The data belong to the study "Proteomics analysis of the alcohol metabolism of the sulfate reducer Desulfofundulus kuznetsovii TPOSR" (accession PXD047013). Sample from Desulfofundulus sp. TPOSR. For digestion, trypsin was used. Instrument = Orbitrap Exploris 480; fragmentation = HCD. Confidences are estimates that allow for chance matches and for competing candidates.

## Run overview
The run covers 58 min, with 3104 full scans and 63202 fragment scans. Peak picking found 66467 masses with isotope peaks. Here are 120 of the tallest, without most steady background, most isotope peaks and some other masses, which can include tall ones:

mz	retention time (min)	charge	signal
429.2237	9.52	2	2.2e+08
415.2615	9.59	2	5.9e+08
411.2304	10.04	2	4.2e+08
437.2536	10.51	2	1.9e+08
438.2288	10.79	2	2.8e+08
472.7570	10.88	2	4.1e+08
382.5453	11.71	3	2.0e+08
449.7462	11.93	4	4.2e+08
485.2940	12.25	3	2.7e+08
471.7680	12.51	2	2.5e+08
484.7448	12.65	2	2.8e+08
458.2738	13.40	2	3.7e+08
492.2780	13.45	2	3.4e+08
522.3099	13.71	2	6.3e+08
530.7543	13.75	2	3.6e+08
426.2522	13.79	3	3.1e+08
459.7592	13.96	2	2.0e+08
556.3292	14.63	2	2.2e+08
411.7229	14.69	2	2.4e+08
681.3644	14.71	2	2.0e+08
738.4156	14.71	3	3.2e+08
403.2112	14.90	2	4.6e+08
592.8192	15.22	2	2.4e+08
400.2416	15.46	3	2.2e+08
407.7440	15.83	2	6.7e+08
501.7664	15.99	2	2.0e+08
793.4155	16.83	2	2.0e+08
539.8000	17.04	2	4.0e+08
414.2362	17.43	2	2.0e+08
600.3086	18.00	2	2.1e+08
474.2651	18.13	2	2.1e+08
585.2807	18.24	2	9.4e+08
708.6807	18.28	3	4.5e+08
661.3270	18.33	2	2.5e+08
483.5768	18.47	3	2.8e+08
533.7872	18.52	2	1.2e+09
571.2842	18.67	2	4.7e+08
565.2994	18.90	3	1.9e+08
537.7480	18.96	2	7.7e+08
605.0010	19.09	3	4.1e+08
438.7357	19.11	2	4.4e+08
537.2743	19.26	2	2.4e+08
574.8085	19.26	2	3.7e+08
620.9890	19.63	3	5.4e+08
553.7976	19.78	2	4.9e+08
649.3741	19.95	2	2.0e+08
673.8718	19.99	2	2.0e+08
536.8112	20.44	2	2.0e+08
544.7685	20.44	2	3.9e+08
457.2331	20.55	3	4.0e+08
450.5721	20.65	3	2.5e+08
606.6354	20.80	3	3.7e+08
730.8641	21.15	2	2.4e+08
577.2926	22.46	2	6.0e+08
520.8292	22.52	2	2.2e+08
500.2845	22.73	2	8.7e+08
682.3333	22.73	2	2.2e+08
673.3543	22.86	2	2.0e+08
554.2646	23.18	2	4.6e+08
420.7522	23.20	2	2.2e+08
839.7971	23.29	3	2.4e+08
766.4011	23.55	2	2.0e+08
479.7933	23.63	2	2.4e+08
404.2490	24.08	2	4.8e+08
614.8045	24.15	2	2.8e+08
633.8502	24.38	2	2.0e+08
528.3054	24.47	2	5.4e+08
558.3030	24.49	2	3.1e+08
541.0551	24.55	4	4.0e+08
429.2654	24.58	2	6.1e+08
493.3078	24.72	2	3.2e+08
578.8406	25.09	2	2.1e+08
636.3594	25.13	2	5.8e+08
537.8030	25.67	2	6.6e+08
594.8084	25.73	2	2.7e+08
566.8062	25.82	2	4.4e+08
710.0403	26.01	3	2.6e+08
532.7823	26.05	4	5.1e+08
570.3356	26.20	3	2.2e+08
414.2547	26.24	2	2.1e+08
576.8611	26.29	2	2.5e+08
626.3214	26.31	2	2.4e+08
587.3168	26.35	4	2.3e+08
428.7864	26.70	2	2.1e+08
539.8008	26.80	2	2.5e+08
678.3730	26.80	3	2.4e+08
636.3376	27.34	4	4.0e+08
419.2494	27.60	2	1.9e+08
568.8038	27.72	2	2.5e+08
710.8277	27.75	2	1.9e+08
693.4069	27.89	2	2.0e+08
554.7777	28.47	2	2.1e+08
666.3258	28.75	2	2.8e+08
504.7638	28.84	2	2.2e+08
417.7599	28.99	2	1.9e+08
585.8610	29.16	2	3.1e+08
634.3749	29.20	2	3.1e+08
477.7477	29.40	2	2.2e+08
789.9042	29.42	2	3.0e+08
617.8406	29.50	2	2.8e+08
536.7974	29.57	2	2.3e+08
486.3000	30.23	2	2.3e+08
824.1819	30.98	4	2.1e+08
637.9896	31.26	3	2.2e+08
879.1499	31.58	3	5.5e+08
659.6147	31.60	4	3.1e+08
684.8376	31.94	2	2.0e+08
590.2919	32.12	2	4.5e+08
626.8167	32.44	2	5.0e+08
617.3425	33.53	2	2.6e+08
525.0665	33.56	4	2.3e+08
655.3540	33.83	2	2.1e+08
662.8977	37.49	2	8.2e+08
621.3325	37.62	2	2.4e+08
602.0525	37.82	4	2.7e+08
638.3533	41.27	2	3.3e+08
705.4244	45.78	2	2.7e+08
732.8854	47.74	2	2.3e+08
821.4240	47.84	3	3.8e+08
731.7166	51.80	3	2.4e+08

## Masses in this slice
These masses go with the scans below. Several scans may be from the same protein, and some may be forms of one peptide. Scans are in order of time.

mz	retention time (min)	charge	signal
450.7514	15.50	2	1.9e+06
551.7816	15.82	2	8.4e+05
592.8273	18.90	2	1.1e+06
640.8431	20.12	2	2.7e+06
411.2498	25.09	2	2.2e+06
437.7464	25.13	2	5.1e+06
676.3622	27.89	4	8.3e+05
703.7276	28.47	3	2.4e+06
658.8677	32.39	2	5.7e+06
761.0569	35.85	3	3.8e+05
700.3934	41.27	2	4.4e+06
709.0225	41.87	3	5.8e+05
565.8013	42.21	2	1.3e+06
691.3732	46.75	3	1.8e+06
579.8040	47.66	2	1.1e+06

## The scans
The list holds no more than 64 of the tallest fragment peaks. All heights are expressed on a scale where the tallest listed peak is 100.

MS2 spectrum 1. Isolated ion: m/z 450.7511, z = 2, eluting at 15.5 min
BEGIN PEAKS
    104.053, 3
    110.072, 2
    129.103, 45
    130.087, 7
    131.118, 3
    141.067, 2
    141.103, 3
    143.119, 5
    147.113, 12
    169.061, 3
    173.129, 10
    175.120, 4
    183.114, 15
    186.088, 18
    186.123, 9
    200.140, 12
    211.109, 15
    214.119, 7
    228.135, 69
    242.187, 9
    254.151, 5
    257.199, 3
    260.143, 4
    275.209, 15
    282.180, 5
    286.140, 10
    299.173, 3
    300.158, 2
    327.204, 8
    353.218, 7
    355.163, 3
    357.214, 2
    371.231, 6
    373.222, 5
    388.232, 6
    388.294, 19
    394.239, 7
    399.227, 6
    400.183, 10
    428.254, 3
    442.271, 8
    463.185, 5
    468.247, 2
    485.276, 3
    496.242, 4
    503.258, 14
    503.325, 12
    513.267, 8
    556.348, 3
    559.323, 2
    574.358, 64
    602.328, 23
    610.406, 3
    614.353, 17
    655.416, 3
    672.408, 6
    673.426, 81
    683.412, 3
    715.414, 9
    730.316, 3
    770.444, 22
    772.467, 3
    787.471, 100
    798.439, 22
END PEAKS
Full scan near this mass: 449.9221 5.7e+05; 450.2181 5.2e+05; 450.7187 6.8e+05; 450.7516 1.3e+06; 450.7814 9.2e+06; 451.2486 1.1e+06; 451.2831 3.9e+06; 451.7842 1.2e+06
What each peak is: {"b2-17": 169.06, "y1": 175.12, "b2": 186.09, "b3": 299.17, "y3": 388.23, "a5": 485.28, "b5-17": 496.24, "y4": 503.26, "b5": 513.27, "y5": 602.33, "y6": 715.41}
Match: ANIVDVNR (prob. 90%)
Source protein: Acetolactate synthase small subunit (SAMN02745219_02641, A0A1M6JL77, Desulfofundulus thermosubterraneus)

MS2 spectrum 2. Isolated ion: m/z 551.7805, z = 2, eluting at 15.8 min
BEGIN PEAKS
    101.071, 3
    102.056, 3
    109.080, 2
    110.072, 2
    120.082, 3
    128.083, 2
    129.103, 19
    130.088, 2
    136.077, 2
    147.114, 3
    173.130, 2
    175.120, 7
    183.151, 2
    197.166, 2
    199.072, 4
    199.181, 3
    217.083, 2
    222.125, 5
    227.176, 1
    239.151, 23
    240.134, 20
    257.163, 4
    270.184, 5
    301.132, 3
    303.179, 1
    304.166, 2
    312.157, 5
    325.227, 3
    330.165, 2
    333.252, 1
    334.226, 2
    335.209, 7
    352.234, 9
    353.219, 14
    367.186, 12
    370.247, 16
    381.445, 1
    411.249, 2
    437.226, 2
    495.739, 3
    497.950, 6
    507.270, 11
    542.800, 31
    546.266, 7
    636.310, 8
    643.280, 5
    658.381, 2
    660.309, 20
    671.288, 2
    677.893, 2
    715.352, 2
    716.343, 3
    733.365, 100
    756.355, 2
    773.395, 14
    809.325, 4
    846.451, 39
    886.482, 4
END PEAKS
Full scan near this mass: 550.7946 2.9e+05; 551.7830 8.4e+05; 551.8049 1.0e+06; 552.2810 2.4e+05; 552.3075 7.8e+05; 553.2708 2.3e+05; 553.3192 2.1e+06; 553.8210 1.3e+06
What each peak is: {"imm(Q)": 101.07, "imm(E)": 102.06, "y1": 175.12, "b2-18": 199.07, "b2": 217.08, "y2": 304.17, "b3-18": 312.16, "b3": 330.17, "y6": 773.40, "y7": 886.48}
Match: SEIQNNLER (prob. 45%)
Source protein: Preprotein translocase subunit SecA (GFC01_18140, A0A6N7IVN1, Desulfofundulus thermobenzoicus), if the peptide is right

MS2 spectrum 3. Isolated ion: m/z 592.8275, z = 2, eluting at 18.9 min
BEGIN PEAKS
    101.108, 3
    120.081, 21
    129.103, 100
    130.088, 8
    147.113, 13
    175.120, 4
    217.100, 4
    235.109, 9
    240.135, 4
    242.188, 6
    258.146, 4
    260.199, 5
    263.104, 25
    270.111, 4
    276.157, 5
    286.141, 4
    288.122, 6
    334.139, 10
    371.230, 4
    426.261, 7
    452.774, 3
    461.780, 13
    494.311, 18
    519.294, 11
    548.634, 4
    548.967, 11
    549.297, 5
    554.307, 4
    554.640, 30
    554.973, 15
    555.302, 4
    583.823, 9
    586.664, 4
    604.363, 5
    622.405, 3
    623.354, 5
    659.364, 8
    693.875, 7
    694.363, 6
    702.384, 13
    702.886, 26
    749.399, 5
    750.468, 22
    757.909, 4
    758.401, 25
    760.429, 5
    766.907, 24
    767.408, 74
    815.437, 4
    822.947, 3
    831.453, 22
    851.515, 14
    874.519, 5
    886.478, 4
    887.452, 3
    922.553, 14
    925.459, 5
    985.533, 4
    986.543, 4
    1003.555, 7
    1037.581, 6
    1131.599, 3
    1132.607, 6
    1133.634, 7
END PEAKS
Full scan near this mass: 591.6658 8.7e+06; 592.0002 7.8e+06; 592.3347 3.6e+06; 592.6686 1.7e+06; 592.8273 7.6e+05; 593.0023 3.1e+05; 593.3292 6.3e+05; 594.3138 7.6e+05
What each peak is: {"imm(K)": 101.11, "imm(F)": 120.08, "y1-18": 129.10, "y1-17": 130.09, "y1": 147.11, "a2": 235.11, "y2-18": 242.19, "y2": 260.20, "b2": 263.10, "int DAT-18": 270.11, "int DAT": 288.12, "b3": 334.14, "y8(2+)": 426.26, "y9-18(2+)": 452.77, "y9(2+)": 461.78, "y4": 494.31, "y10(2+)": 519.29, "p-18(2+)": 583.82, "y5": 622.41, "y7": 750.47, "y8": 851.52, "y9": 922.55, "b9": 925.46, "y10": 1037.58}
Match: FDATGAKPHLK (prob. 99%)
Source protein: Acetaldehyde dehydrogenase (GFC01_10180, A0A6N7IST6, Desulfofundulus thermobenzoicus)

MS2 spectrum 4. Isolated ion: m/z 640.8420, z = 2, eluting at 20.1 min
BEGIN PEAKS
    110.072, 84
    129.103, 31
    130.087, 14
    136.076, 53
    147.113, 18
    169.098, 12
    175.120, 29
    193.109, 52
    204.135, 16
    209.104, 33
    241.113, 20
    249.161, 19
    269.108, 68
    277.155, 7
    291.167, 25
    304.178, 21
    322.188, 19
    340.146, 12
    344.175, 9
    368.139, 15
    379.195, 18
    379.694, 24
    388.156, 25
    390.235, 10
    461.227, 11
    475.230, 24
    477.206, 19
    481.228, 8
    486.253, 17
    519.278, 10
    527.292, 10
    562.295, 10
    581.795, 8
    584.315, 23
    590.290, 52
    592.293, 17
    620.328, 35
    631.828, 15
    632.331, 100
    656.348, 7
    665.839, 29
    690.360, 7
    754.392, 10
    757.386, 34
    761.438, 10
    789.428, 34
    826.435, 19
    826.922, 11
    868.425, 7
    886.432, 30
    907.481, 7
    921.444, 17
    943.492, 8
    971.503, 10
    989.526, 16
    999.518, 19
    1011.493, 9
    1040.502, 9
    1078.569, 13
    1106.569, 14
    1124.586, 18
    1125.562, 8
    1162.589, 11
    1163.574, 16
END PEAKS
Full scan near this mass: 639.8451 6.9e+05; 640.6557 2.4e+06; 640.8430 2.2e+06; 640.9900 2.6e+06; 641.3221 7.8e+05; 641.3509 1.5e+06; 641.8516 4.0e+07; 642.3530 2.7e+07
What each peak is: {"imm(Y)": 136.08, "y1": 175.12, "y4-17": 475.23, "b4": 527.29, "p-17(2+)": 632.33, "b5": 690.36, "y6": 754.39, "a6": 761.44, "b6": 789.43, "y8": 1011.49, "a9": 1078.57, "b9": 1106.57, "y9": 1124.59}
Match: RIQEYVPGYR (prob. 99%)
Source protein: Acetaldehyde dehydrogenase (GFC01_10180, A0A6N7IST6, Desulfofundulus thermobenzoicus)

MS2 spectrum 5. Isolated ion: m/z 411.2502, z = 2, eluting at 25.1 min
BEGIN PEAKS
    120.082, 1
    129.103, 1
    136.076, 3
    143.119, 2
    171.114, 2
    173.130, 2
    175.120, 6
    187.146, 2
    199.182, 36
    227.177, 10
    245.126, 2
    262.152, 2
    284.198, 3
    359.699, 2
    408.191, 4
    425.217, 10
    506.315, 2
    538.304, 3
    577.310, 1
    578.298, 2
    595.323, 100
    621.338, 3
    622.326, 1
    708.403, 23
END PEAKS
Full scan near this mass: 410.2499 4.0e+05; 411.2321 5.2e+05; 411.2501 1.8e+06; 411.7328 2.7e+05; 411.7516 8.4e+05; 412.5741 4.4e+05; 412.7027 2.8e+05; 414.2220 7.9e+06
What each peak is: {"imm(Y)": 136.08, "int LG-28": 143.12, "int LG": 171.11, "y1": 175.12, "a2": 199.18, "b2": 227.18, "y2-17": 245.13, "y2": 262.15, "b3": 284.20, "y3-17": 408.19, "y3": 425.22, "y4": 538.30, "y5-18": 577.31, "y5-17": 578.30, "y5": 595.32, "y6": 708.40}
Match: LLGIYSR (prob. 99%)
Source protein: Acetaldehyde dehydrogenase (GFC01_10180, A0A6N7IST6, Desulfofundulus thermobenzoicus)

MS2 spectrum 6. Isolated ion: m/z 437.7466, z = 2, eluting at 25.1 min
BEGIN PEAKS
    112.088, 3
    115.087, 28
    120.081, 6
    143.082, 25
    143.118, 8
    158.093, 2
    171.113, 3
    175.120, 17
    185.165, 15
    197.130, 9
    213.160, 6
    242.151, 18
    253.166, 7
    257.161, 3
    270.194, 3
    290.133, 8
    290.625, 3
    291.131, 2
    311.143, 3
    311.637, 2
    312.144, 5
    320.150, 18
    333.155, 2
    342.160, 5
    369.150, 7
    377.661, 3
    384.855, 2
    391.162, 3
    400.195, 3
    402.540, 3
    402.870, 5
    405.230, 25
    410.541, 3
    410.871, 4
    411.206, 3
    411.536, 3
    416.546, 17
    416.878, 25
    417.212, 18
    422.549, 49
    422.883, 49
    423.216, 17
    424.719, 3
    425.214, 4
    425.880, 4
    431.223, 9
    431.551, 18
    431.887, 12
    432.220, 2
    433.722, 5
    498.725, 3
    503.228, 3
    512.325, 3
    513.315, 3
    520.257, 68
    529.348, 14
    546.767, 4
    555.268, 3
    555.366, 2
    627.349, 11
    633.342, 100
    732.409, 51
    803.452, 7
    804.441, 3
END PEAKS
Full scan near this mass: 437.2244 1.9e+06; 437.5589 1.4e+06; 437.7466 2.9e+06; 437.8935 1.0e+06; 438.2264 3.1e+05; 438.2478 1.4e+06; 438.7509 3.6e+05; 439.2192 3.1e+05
What each peak is: {"imm(R-17)": 112.09, "a2": 115.09, "b2": 143.08, "int AV-28": 143.12, "y1-17": 158.09, "int AV": 171.11, "y1": 175.12, "int VL-28": 185.17, "int VL": 213.16, "b3": 242.15, "y2-17": 257.16, "y3": 405.23, "y4-17": 503.23, "y4": 520.26, "y5": 633.34, "y6": 732.41, "y7": 803.45}
Match: AAVLDMVR (prob. 99%)
Source protein: Acetaldehyde dehydrogenase (GFC01_10180, A0A6N7IST6, Desulfofundulus thermobenzoicus)

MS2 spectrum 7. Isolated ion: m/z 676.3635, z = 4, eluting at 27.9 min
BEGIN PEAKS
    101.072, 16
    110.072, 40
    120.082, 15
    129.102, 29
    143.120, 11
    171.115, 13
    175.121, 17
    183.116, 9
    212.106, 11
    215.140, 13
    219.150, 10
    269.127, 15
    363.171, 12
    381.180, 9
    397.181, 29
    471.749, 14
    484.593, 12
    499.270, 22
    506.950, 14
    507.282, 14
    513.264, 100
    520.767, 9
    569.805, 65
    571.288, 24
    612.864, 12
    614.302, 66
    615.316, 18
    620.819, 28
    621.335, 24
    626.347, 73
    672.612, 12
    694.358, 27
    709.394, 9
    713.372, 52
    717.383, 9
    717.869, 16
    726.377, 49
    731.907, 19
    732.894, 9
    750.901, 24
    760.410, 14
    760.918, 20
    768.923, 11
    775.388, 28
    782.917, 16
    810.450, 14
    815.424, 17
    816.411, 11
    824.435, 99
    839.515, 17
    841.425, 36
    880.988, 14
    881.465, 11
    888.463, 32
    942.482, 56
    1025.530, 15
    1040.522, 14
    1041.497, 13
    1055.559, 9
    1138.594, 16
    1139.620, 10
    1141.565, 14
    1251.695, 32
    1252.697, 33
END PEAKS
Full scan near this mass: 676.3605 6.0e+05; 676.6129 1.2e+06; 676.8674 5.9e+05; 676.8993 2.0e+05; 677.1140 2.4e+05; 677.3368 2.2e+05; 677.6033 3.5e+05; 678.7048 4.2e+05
What each peak is: {"imm(Q)": 101.07, "imm(H)": 110.07, "imm(F)": 120.08, "y1": 175.12, "int PN": 212.11, "int IT": 215.14, "int PNG": 269.13, "y8(2+)": 471.75, "y13(3+)": 484.59, "b14(3+)": 507.28, "b9(2+)": 513.26, "b10(2+)": 569.81, "b5-18": 571.29, "y5": 614.30, "y11(2+)": 620.82, "b17(3+)": 621.34, "b11(2+)": 626.35, "y6": 713.37, "y13-18(2+)": 717.38, "y13-17(2+)": 717.87, "y13(2+)": 726.38, "b13(2+)": 731.91, "b14(2+)": 760.41, "b14(2+) M+1": 760.92, "b7": 775.39, "y14(2+)": 782.92, "b15-18(2+)": 815.42, "b15(2+)": 824.44, "y7": 841.43, "b16(2+)": 880.99, "b8": 888.46, "y8": 942.48, "b9": 1025.53, "y9": 1055.56, "b10": 1138.59, "b11": 1251.70, "b11 M+1": 1252.70}
Match: LRDFGGELHIIPNGQITQVTNHSR (prob. 99%)
Source protein: Small conductance mechanosensitive channel (SAMN02745219_00809, A0A1M6D398, Desulfofundulus thermosubterraneus)

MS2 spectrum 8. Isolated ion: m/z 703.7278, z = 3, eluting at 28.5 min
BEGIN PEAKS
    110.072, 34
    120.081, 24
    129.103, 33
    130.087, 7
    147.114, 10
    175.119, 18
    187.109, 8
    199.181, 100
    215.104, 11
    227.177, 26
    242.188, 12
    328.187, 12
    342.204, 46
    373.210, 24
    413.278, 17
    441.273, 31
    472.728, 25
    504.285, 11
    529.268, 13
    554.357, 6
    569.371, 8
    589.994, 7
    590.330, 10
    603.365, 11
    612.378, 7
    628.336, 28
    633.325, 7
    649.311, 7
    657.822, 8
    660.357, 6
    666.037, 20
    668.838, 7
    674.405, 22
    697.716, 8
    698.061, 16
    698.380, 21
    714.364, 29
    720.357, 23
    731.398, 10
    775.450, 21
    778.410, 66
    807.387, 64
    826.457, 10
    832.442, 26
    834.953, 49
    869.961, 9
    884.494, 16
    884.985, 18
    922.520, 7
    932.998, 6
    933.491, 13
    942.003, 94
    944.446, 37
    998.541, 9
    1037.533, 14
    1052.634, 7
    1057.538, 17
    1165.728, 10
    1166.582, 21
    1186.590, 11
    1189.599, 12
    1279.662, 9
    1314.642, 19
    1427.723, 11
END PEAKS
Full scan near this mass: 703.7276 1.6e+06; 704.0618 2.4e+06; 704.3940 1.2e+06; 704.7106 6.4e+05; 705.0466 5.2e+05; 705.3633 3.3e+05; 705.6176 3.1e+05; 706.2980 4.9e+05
What each peak is: none made
Match: unknown

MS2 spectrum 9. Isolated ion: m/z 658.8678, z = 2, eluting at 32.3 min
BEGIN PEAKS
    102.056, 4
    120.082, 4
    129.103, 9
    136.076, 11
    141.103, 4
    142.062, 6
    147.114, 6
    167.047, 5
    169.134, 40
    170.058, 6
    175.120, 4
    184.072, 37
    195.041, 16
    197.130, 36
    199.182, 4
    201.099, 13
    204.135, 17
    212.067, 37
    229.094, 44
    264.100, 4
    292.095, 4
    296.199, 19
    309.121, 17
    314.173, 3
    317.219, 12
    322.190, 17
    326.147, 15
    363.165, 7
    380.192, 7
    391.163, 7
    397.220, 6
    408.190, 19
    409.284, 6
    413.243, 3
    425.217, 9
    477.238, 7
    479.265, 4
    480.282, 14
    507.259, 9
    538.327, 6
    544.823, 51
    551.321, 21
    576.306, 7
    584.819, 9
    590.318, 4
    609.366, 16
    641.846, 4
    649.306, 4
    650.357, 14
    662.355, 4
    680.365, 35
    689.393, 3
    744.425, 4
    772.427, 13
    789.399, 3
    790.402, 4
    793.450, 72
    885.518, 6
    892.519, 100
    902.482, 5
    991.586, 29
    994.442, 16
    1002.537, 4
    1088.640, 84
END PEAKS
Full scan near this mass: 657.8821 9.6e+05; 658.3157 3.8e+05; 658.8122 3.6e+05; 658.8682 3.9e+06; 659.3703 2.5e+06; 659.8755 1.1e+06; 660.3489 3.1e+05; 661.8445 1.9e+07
What each peak is: {"imm(E)": 102.06, "y1-18": 129.10, "imm(Y)": 136.08, "y1": 147.11, "int PV-28": 169.13, "int PV": 197.13, "a2": 201.10, "y2": 204.14, "b2-17": 212.07, "b2": 229.09, "int PVV": 296.20, "b3-17": 309.12, "int LEA": 314.17, "y3": 317.22, "b3": 326.15, "a4": 397.22, "b4-17": 408.19, "int PVVL": 409.28, "int VLEA": 413.24, "b4": 425.22, "int LEAY": 477.24, "y4": 480.28, "b5-17": 507.26, "int PVVLE": 538.33, "y10(2+)": 544.82, "y5": 551.32, "int PVVLEA": 609.37, "p-17(2+)": 650.36, "y6-18": 662.36, "y6": 680.37, "y7": 793.45, "y8": 892.52, "y9": 991.59, "y10": 1088.64}
Match: NNPVVLEAYLGK (prob. 99%)
Source protein: Amino acid/amide ABC transporter ATP-binding protein 1, HAAT family (SAMN02745219_00934, A0A1M6DJ54, Desulfofundulus thermosubterraneus)

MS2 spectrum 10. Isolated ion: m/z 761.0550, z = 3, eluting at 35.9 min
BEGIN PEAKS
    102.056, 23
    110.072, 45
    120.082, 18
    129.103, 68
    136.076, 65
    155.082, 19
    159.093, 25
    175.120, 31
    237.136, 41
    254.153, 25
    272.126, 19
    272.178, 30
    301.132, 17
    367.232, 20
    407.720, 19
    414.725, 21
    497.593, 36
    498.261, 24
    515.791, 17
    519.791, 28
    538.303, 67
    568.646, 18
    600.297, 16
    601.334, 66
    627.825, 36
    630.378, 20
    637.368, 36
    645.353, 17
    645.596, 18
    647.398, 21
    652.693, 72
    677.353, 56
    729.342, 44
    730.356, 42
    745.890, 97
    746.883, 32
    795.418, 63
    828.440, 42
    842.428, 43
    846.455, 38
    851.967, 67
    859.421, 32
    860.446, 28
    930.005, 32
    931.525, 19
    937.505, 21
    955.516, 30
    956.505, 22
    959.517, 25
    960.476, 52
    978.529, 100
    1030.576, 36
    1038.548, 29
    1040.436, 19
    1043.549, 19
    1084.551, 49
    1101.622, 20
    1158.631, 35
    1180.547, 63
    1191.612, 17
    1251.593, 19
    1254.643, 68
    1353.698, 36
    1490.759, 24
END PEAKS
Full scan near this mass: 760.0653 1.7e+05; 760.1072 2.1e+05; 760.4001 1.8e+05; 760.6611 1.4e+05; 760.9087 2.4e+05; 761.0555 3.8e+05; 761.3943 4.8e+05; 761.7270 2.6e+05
What each peak is: {"imm(E)": 102.06, "imm(F)": 120.08, "imm(Y)": 136.08, "y1": 175.12, "b7-18(2+)": 414.73, "b9(2+)": 515.79, "y5": 601.33, "b5": 630.38, "b7-18": 828.44, "b7": 846.46, "y7": 859.42, "y8": 960.48, "b9": 1030.58, "b10": 1101.62, "b11": 1158.63, "y10": 1180.55, "y11": 1251.59}
Match: RVFNIESIAAGYTEEPDITR (prob. 99%)
Source protein: Acetolactate synthase small subunit (SAMN02745219_02641, A0A1M6JL77, Desulfofundulus thermosubterraneus)

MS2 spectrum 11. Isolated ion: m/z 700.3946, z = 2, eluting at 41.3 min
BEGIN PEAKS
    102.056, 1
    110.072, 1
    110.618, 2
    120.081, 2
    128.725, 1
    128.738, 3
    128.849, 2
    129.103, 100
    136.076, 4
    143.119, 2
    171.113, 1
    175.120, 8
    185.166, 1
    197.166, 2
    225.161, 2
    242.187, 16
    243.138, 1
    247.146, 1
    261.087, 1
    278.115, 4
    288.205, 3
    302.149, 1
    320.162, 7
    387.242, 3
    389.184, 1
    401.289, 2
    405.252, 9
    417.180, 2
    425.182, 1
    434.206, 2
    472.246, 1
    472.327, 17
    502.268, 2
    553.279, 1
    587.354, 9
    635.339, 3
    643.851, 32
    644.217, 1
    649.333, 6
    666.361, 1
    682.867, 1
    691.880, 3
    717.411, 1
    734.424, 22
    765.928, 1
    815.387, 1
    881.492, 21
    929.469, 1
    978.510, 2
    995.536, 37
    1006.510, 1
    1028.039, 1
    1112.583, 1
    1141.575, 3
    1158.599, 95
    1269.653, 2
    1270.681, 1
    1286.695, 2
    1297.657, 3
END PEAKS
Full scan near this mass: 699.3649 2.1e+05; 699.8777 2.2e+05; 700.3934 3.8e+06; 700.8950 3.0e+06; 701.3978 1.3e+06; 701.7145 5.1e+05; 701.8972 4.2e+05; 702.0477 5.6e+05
What each peak is: {"imm(F)": 120.08, "imm(Y)": 136.08, "y1": 175.12, "b2-17": 225.16, "b2": 242.19, "int YN": 278.12, "y2": 288.21, "b3-18": 387.24, "y3": 401.29, "b3": 405.25, "int YNF": 425.18, "y4": 472.33, "b4-17": 502.27, "int KYNF": 553.28, "y5": 587.35, "y10-17(2+)": 635.34, "y10(2+)": 643.85, "b5-17": 649.33, "b5": 666.36, "p-17(2+)": 691.88, "y6": 734.42, "y7": 881.49, "y8-17": 978.51, "y8": 995.54, "b9": 1112.58, "y9-17": 1141.58, "y9": 1158.60, "y10": 1286.70}
Match: IKYNFFDALLR (prob. 99%)
Source protein: Amino acid/amide ABC transporter ATP-binding protein 1, HAAT family (SAMN02745219_00934, A0A1M6DJ54, Desulfofundulus thermosubterraneus)

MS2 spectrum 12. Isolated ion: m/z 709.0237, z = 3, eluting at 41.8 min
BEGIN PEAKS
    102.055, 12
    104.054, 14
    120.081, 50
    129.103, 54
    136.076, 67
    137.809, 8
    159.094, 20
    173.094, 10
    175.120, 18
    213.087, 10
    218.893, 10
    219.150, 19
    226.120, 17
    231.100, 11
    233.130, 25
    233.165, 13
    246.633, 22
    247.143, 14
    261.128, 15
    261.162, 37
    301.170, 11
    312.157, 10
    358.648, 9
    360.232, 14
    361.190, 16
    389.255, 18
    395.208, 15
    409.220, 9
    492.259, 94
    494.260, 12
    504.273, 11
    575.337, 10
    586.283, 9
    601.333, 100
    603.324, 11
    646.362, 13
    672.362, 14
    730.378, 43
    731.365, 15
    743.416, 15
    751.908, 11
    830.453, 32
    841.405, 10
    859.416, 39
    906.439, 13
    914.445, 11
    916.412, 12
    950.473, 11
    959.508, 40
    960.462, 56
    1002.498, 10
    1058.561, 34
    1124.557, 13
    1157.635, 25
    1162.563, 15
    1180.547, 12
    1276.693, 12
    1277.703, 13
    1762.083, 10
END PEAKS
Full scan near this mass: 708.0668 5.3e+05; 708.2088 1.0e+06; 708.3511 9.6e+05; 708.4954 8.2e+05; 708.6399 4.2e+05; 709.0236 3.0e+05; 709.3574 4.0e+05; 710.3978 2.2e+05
Compared with scan 10, the neutral mass is about 156.09 Da lighter. The peaks in common include that scan's y1, y5, y7, y8 and y10.
What each peak is: {"imm(E)": 102.06, "imm(F)": 120.08, "imm(Y)": 136.08, "y1": 175.12, "a2": 219.15, "b2": 247.14, "y5(2+)": 301.17, "b3": 361.19, "y3": 389.26, "y4": 504.27, "b5-17": 586.28, "y5": 601.33, "b5": 603.32, "y6": 730.38, "y7-18": 841.41, "y7": 859.42, "y8": 960.46, "y10": 1180.55}
Match: VFNIESIAAGYTEEPDITR (prob. 99%)
Source protein: Acetolactate synthase small subunit (SAMN02745219_02641, A0A1M6JL77, Desulfofundulus thermosubterraneus)

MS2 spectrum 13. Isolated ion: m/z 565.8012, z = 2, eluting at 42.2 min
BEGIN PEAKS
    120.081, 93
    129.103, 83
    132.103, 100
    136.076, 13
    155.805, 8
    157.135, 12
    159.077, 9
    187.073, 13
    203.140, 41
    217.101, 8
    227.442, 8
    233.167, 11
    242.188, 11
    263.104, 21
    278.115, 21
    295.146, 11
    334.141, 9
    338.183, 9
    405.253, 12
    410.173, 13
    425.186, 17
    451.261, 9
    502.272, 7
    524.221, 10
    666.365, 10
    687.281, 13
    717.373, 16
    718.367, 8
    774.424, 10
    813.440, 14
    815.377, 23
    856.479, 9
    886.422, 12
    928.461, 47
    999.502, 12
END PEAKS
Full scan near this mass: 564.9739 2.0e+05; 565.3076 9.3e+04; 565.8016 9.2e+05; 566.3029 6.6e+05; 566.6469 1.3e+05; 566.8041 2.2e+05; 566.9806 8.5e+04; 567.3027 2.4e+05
Relative to scan 11, this peptide measures about 269.19 Da lighter. Recurring here: scan 11's b2, b3 and b5. Moved by the same mass: that scan's y3 to 132.10 (y1 here), y4 to 203.14 (y2 here).
What each peak is: {"imm(F)": 120.08, "y1": 132.10, "imm(Y)": 136.08, "int DA-28": 159.08, "int DA": 187.07, "y2": 203.14, "b2": 242.19, "int FD": 263.10, "int YN": 278.12, "int FF": 295.15, "int FDA": 334.14, "b3": 405.25, "int FFD": 410.17, "int YNF": 425.19, "b4-17": 502.27, "int NFFD": 524.22, "b5": 666.37, "b6": 813.44, "b7": 928.46, "b8": 999.50}
Match: IKYNFFDAL (prob. 99%)
Source protein: Amino acid/amide ABC transporter ATP-binding protein 1, HAAT family (SAMN02745219_00934, A0A1M6DJ54, Desulfofundulus thermosubterraneus)

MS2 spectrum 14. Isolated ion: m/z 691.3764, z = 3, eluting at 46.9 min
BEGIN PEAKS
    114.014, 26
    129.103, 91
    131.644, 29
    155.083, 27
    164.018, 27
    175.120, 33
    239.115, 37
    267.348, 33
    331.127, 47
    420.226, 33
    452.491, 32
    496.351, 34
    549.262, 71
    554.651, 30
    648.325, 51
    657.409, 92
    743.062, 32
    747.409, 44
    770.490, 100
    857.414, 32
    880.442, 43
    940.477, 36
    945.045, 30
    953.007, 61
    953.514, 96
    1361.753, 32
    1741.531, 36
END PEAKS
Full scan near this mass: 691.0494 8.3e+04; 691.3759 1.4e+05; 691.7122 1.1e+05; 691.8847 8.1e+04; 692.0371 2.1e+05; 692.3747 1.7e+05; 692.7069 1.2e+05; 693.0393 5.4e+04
What each peak is: none made
Match: unidentified

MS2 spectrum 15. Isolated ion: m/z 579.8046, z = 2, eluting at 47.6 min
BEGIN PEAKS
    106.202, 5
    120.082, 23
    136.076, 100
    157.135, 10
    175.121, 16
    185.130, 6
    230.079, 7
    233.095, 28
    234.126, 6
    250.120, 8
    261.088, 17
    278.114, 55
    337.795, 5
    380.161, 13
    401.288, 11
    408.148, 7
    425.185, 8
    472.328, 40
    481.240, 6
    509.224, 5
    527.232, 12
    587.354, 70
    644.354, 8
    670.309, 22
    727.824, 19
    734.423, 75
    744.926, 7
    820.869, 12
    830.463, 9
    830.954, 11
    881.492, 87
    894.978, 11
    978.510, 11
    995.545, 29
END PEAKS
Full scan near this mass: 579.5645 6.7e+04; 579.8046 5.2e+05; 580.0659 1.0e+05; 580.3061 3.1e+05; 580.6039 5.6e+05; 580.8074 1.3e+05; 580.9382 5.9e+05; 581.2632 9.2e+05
Compared with scan 11, the neutral mass is about 241.18 Da lighter. The peaks in common include that scan's y1, y3, y4, y5, y6, y7 and y8. Moved by the same mass: scan 11's b5 to 425.19 (b3 here).
What each peak is: {"imm(F)": 120.08, "imm(Y)": 136.08, "int AL-28": 157.14, "y1": 175.12, "int AL": 185.13, "a2": 250.12, "b2-17": 261.09, "b2": 278.11, "y3": 401.29, "b3": 425.19, "y4": 472.33, "y5": 587.35, "y6": 734.42, "y7": 881.49, "y8-17": 978.51, "y8": 995.55}
Match: YNFFDALLR (prob. 99%)
Source protein: Amino acid/amide ABC transporter ATP-binding protein 1, HAAT family (SAMN02745219_00934, A0A1M6DJ54, Desulfofundulus thermosubterraneus)

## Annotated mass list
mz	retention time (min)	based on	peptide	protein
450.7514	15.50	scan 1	ANIVDVNR	Acetolactate synthase small subunit (A0A1M6JL77)
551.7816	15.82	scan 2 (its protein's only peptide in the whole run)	SEIQNNLER (only a guess)	Preprotein translocase subunit SecA (A0A6N7IVN1), if the peptide is right (rests on one peptide)
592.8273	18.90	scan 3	FDATGAKPHLK	Acetaldehyde dehydrogenase (A0A6N7IST6)
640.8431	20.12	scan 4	RIQEYVPGYR	Acetaldehyde dehydrogenase (A0A6N7IST6)
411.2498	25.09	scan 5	LLGIYSR	Acetaldehyde dehydrogenase (A0A6N7IST6)
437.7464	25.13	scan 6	AAVLDMVR	Acetaldehyde dehydrogenase (A0A6N7IST6)
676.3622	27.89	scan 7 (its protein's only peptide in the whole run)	LRDFGGELHIIPNGQITQVTNHSR	Small conductance mechanosensitive channel (A0A1M6D398) (rests on one peptide)
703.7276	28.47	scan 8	unknown	-
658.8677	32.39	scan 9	NNPVVLEAYLGK	Amino acid/amide ABC transporter ATP-binding protein 1, HAAT family (A0A1M6DJ54)
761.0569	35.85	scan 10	RVFNIESIAAGYTEEPDITR	Acetolactate synthase small subunit (A0A1M6JL77)
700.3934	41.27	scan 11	IKYNFFDALLR	Amino acid/amide ABC transporter ATP-binding protein 1, HAAT family (A0A1M6DJ54)
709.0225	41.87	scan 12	VFNIESIAAGYTEEPDITR	Acetolactate synthase small subunit (A0A1M6JL77)
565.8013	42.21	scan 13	IKYNFFDAL	Amino acid/amide ABC transporter ATP-binding protein 1, HAAT family (A0A1M6DJ54)
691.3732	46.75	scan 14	unknown	-
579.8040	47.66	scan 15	YNFFDALLR	Amino acid/amide ABC transporter ATP-binding protein 1, HAAT family (A0A1M6DJ54)

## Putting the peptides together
- Scans 1, 10 and 12: 3 peptides of Acetolactate synthase small subunit (SAMN02745219_02641, A0A1M6JL77, Desulfofundulus thermosubterraneus). These scans cover residues 26-45 and 110-117 of its 167 residues.
- Scans 3, 4, 5 and 6: 4 peptides of Acetaldehyde dehydrogenase (GFC01_10180, A0A6N7IST6, Desulfofundulus thermobenzoicus). These scans cover residues 71-81, 218-235 and 285-291 of its 298 residues.
- Scans 9, 11, 13 and 15: 4 peptides of Amino acid/amide ABC transporter ATP-binding protein 1, HAAT family (SAMN02745219_00934, A0A1M6DJ54, Desulfofundulus thermosubterraneus). These scans cover residues 107-117 and 241-252 of its 257 residues.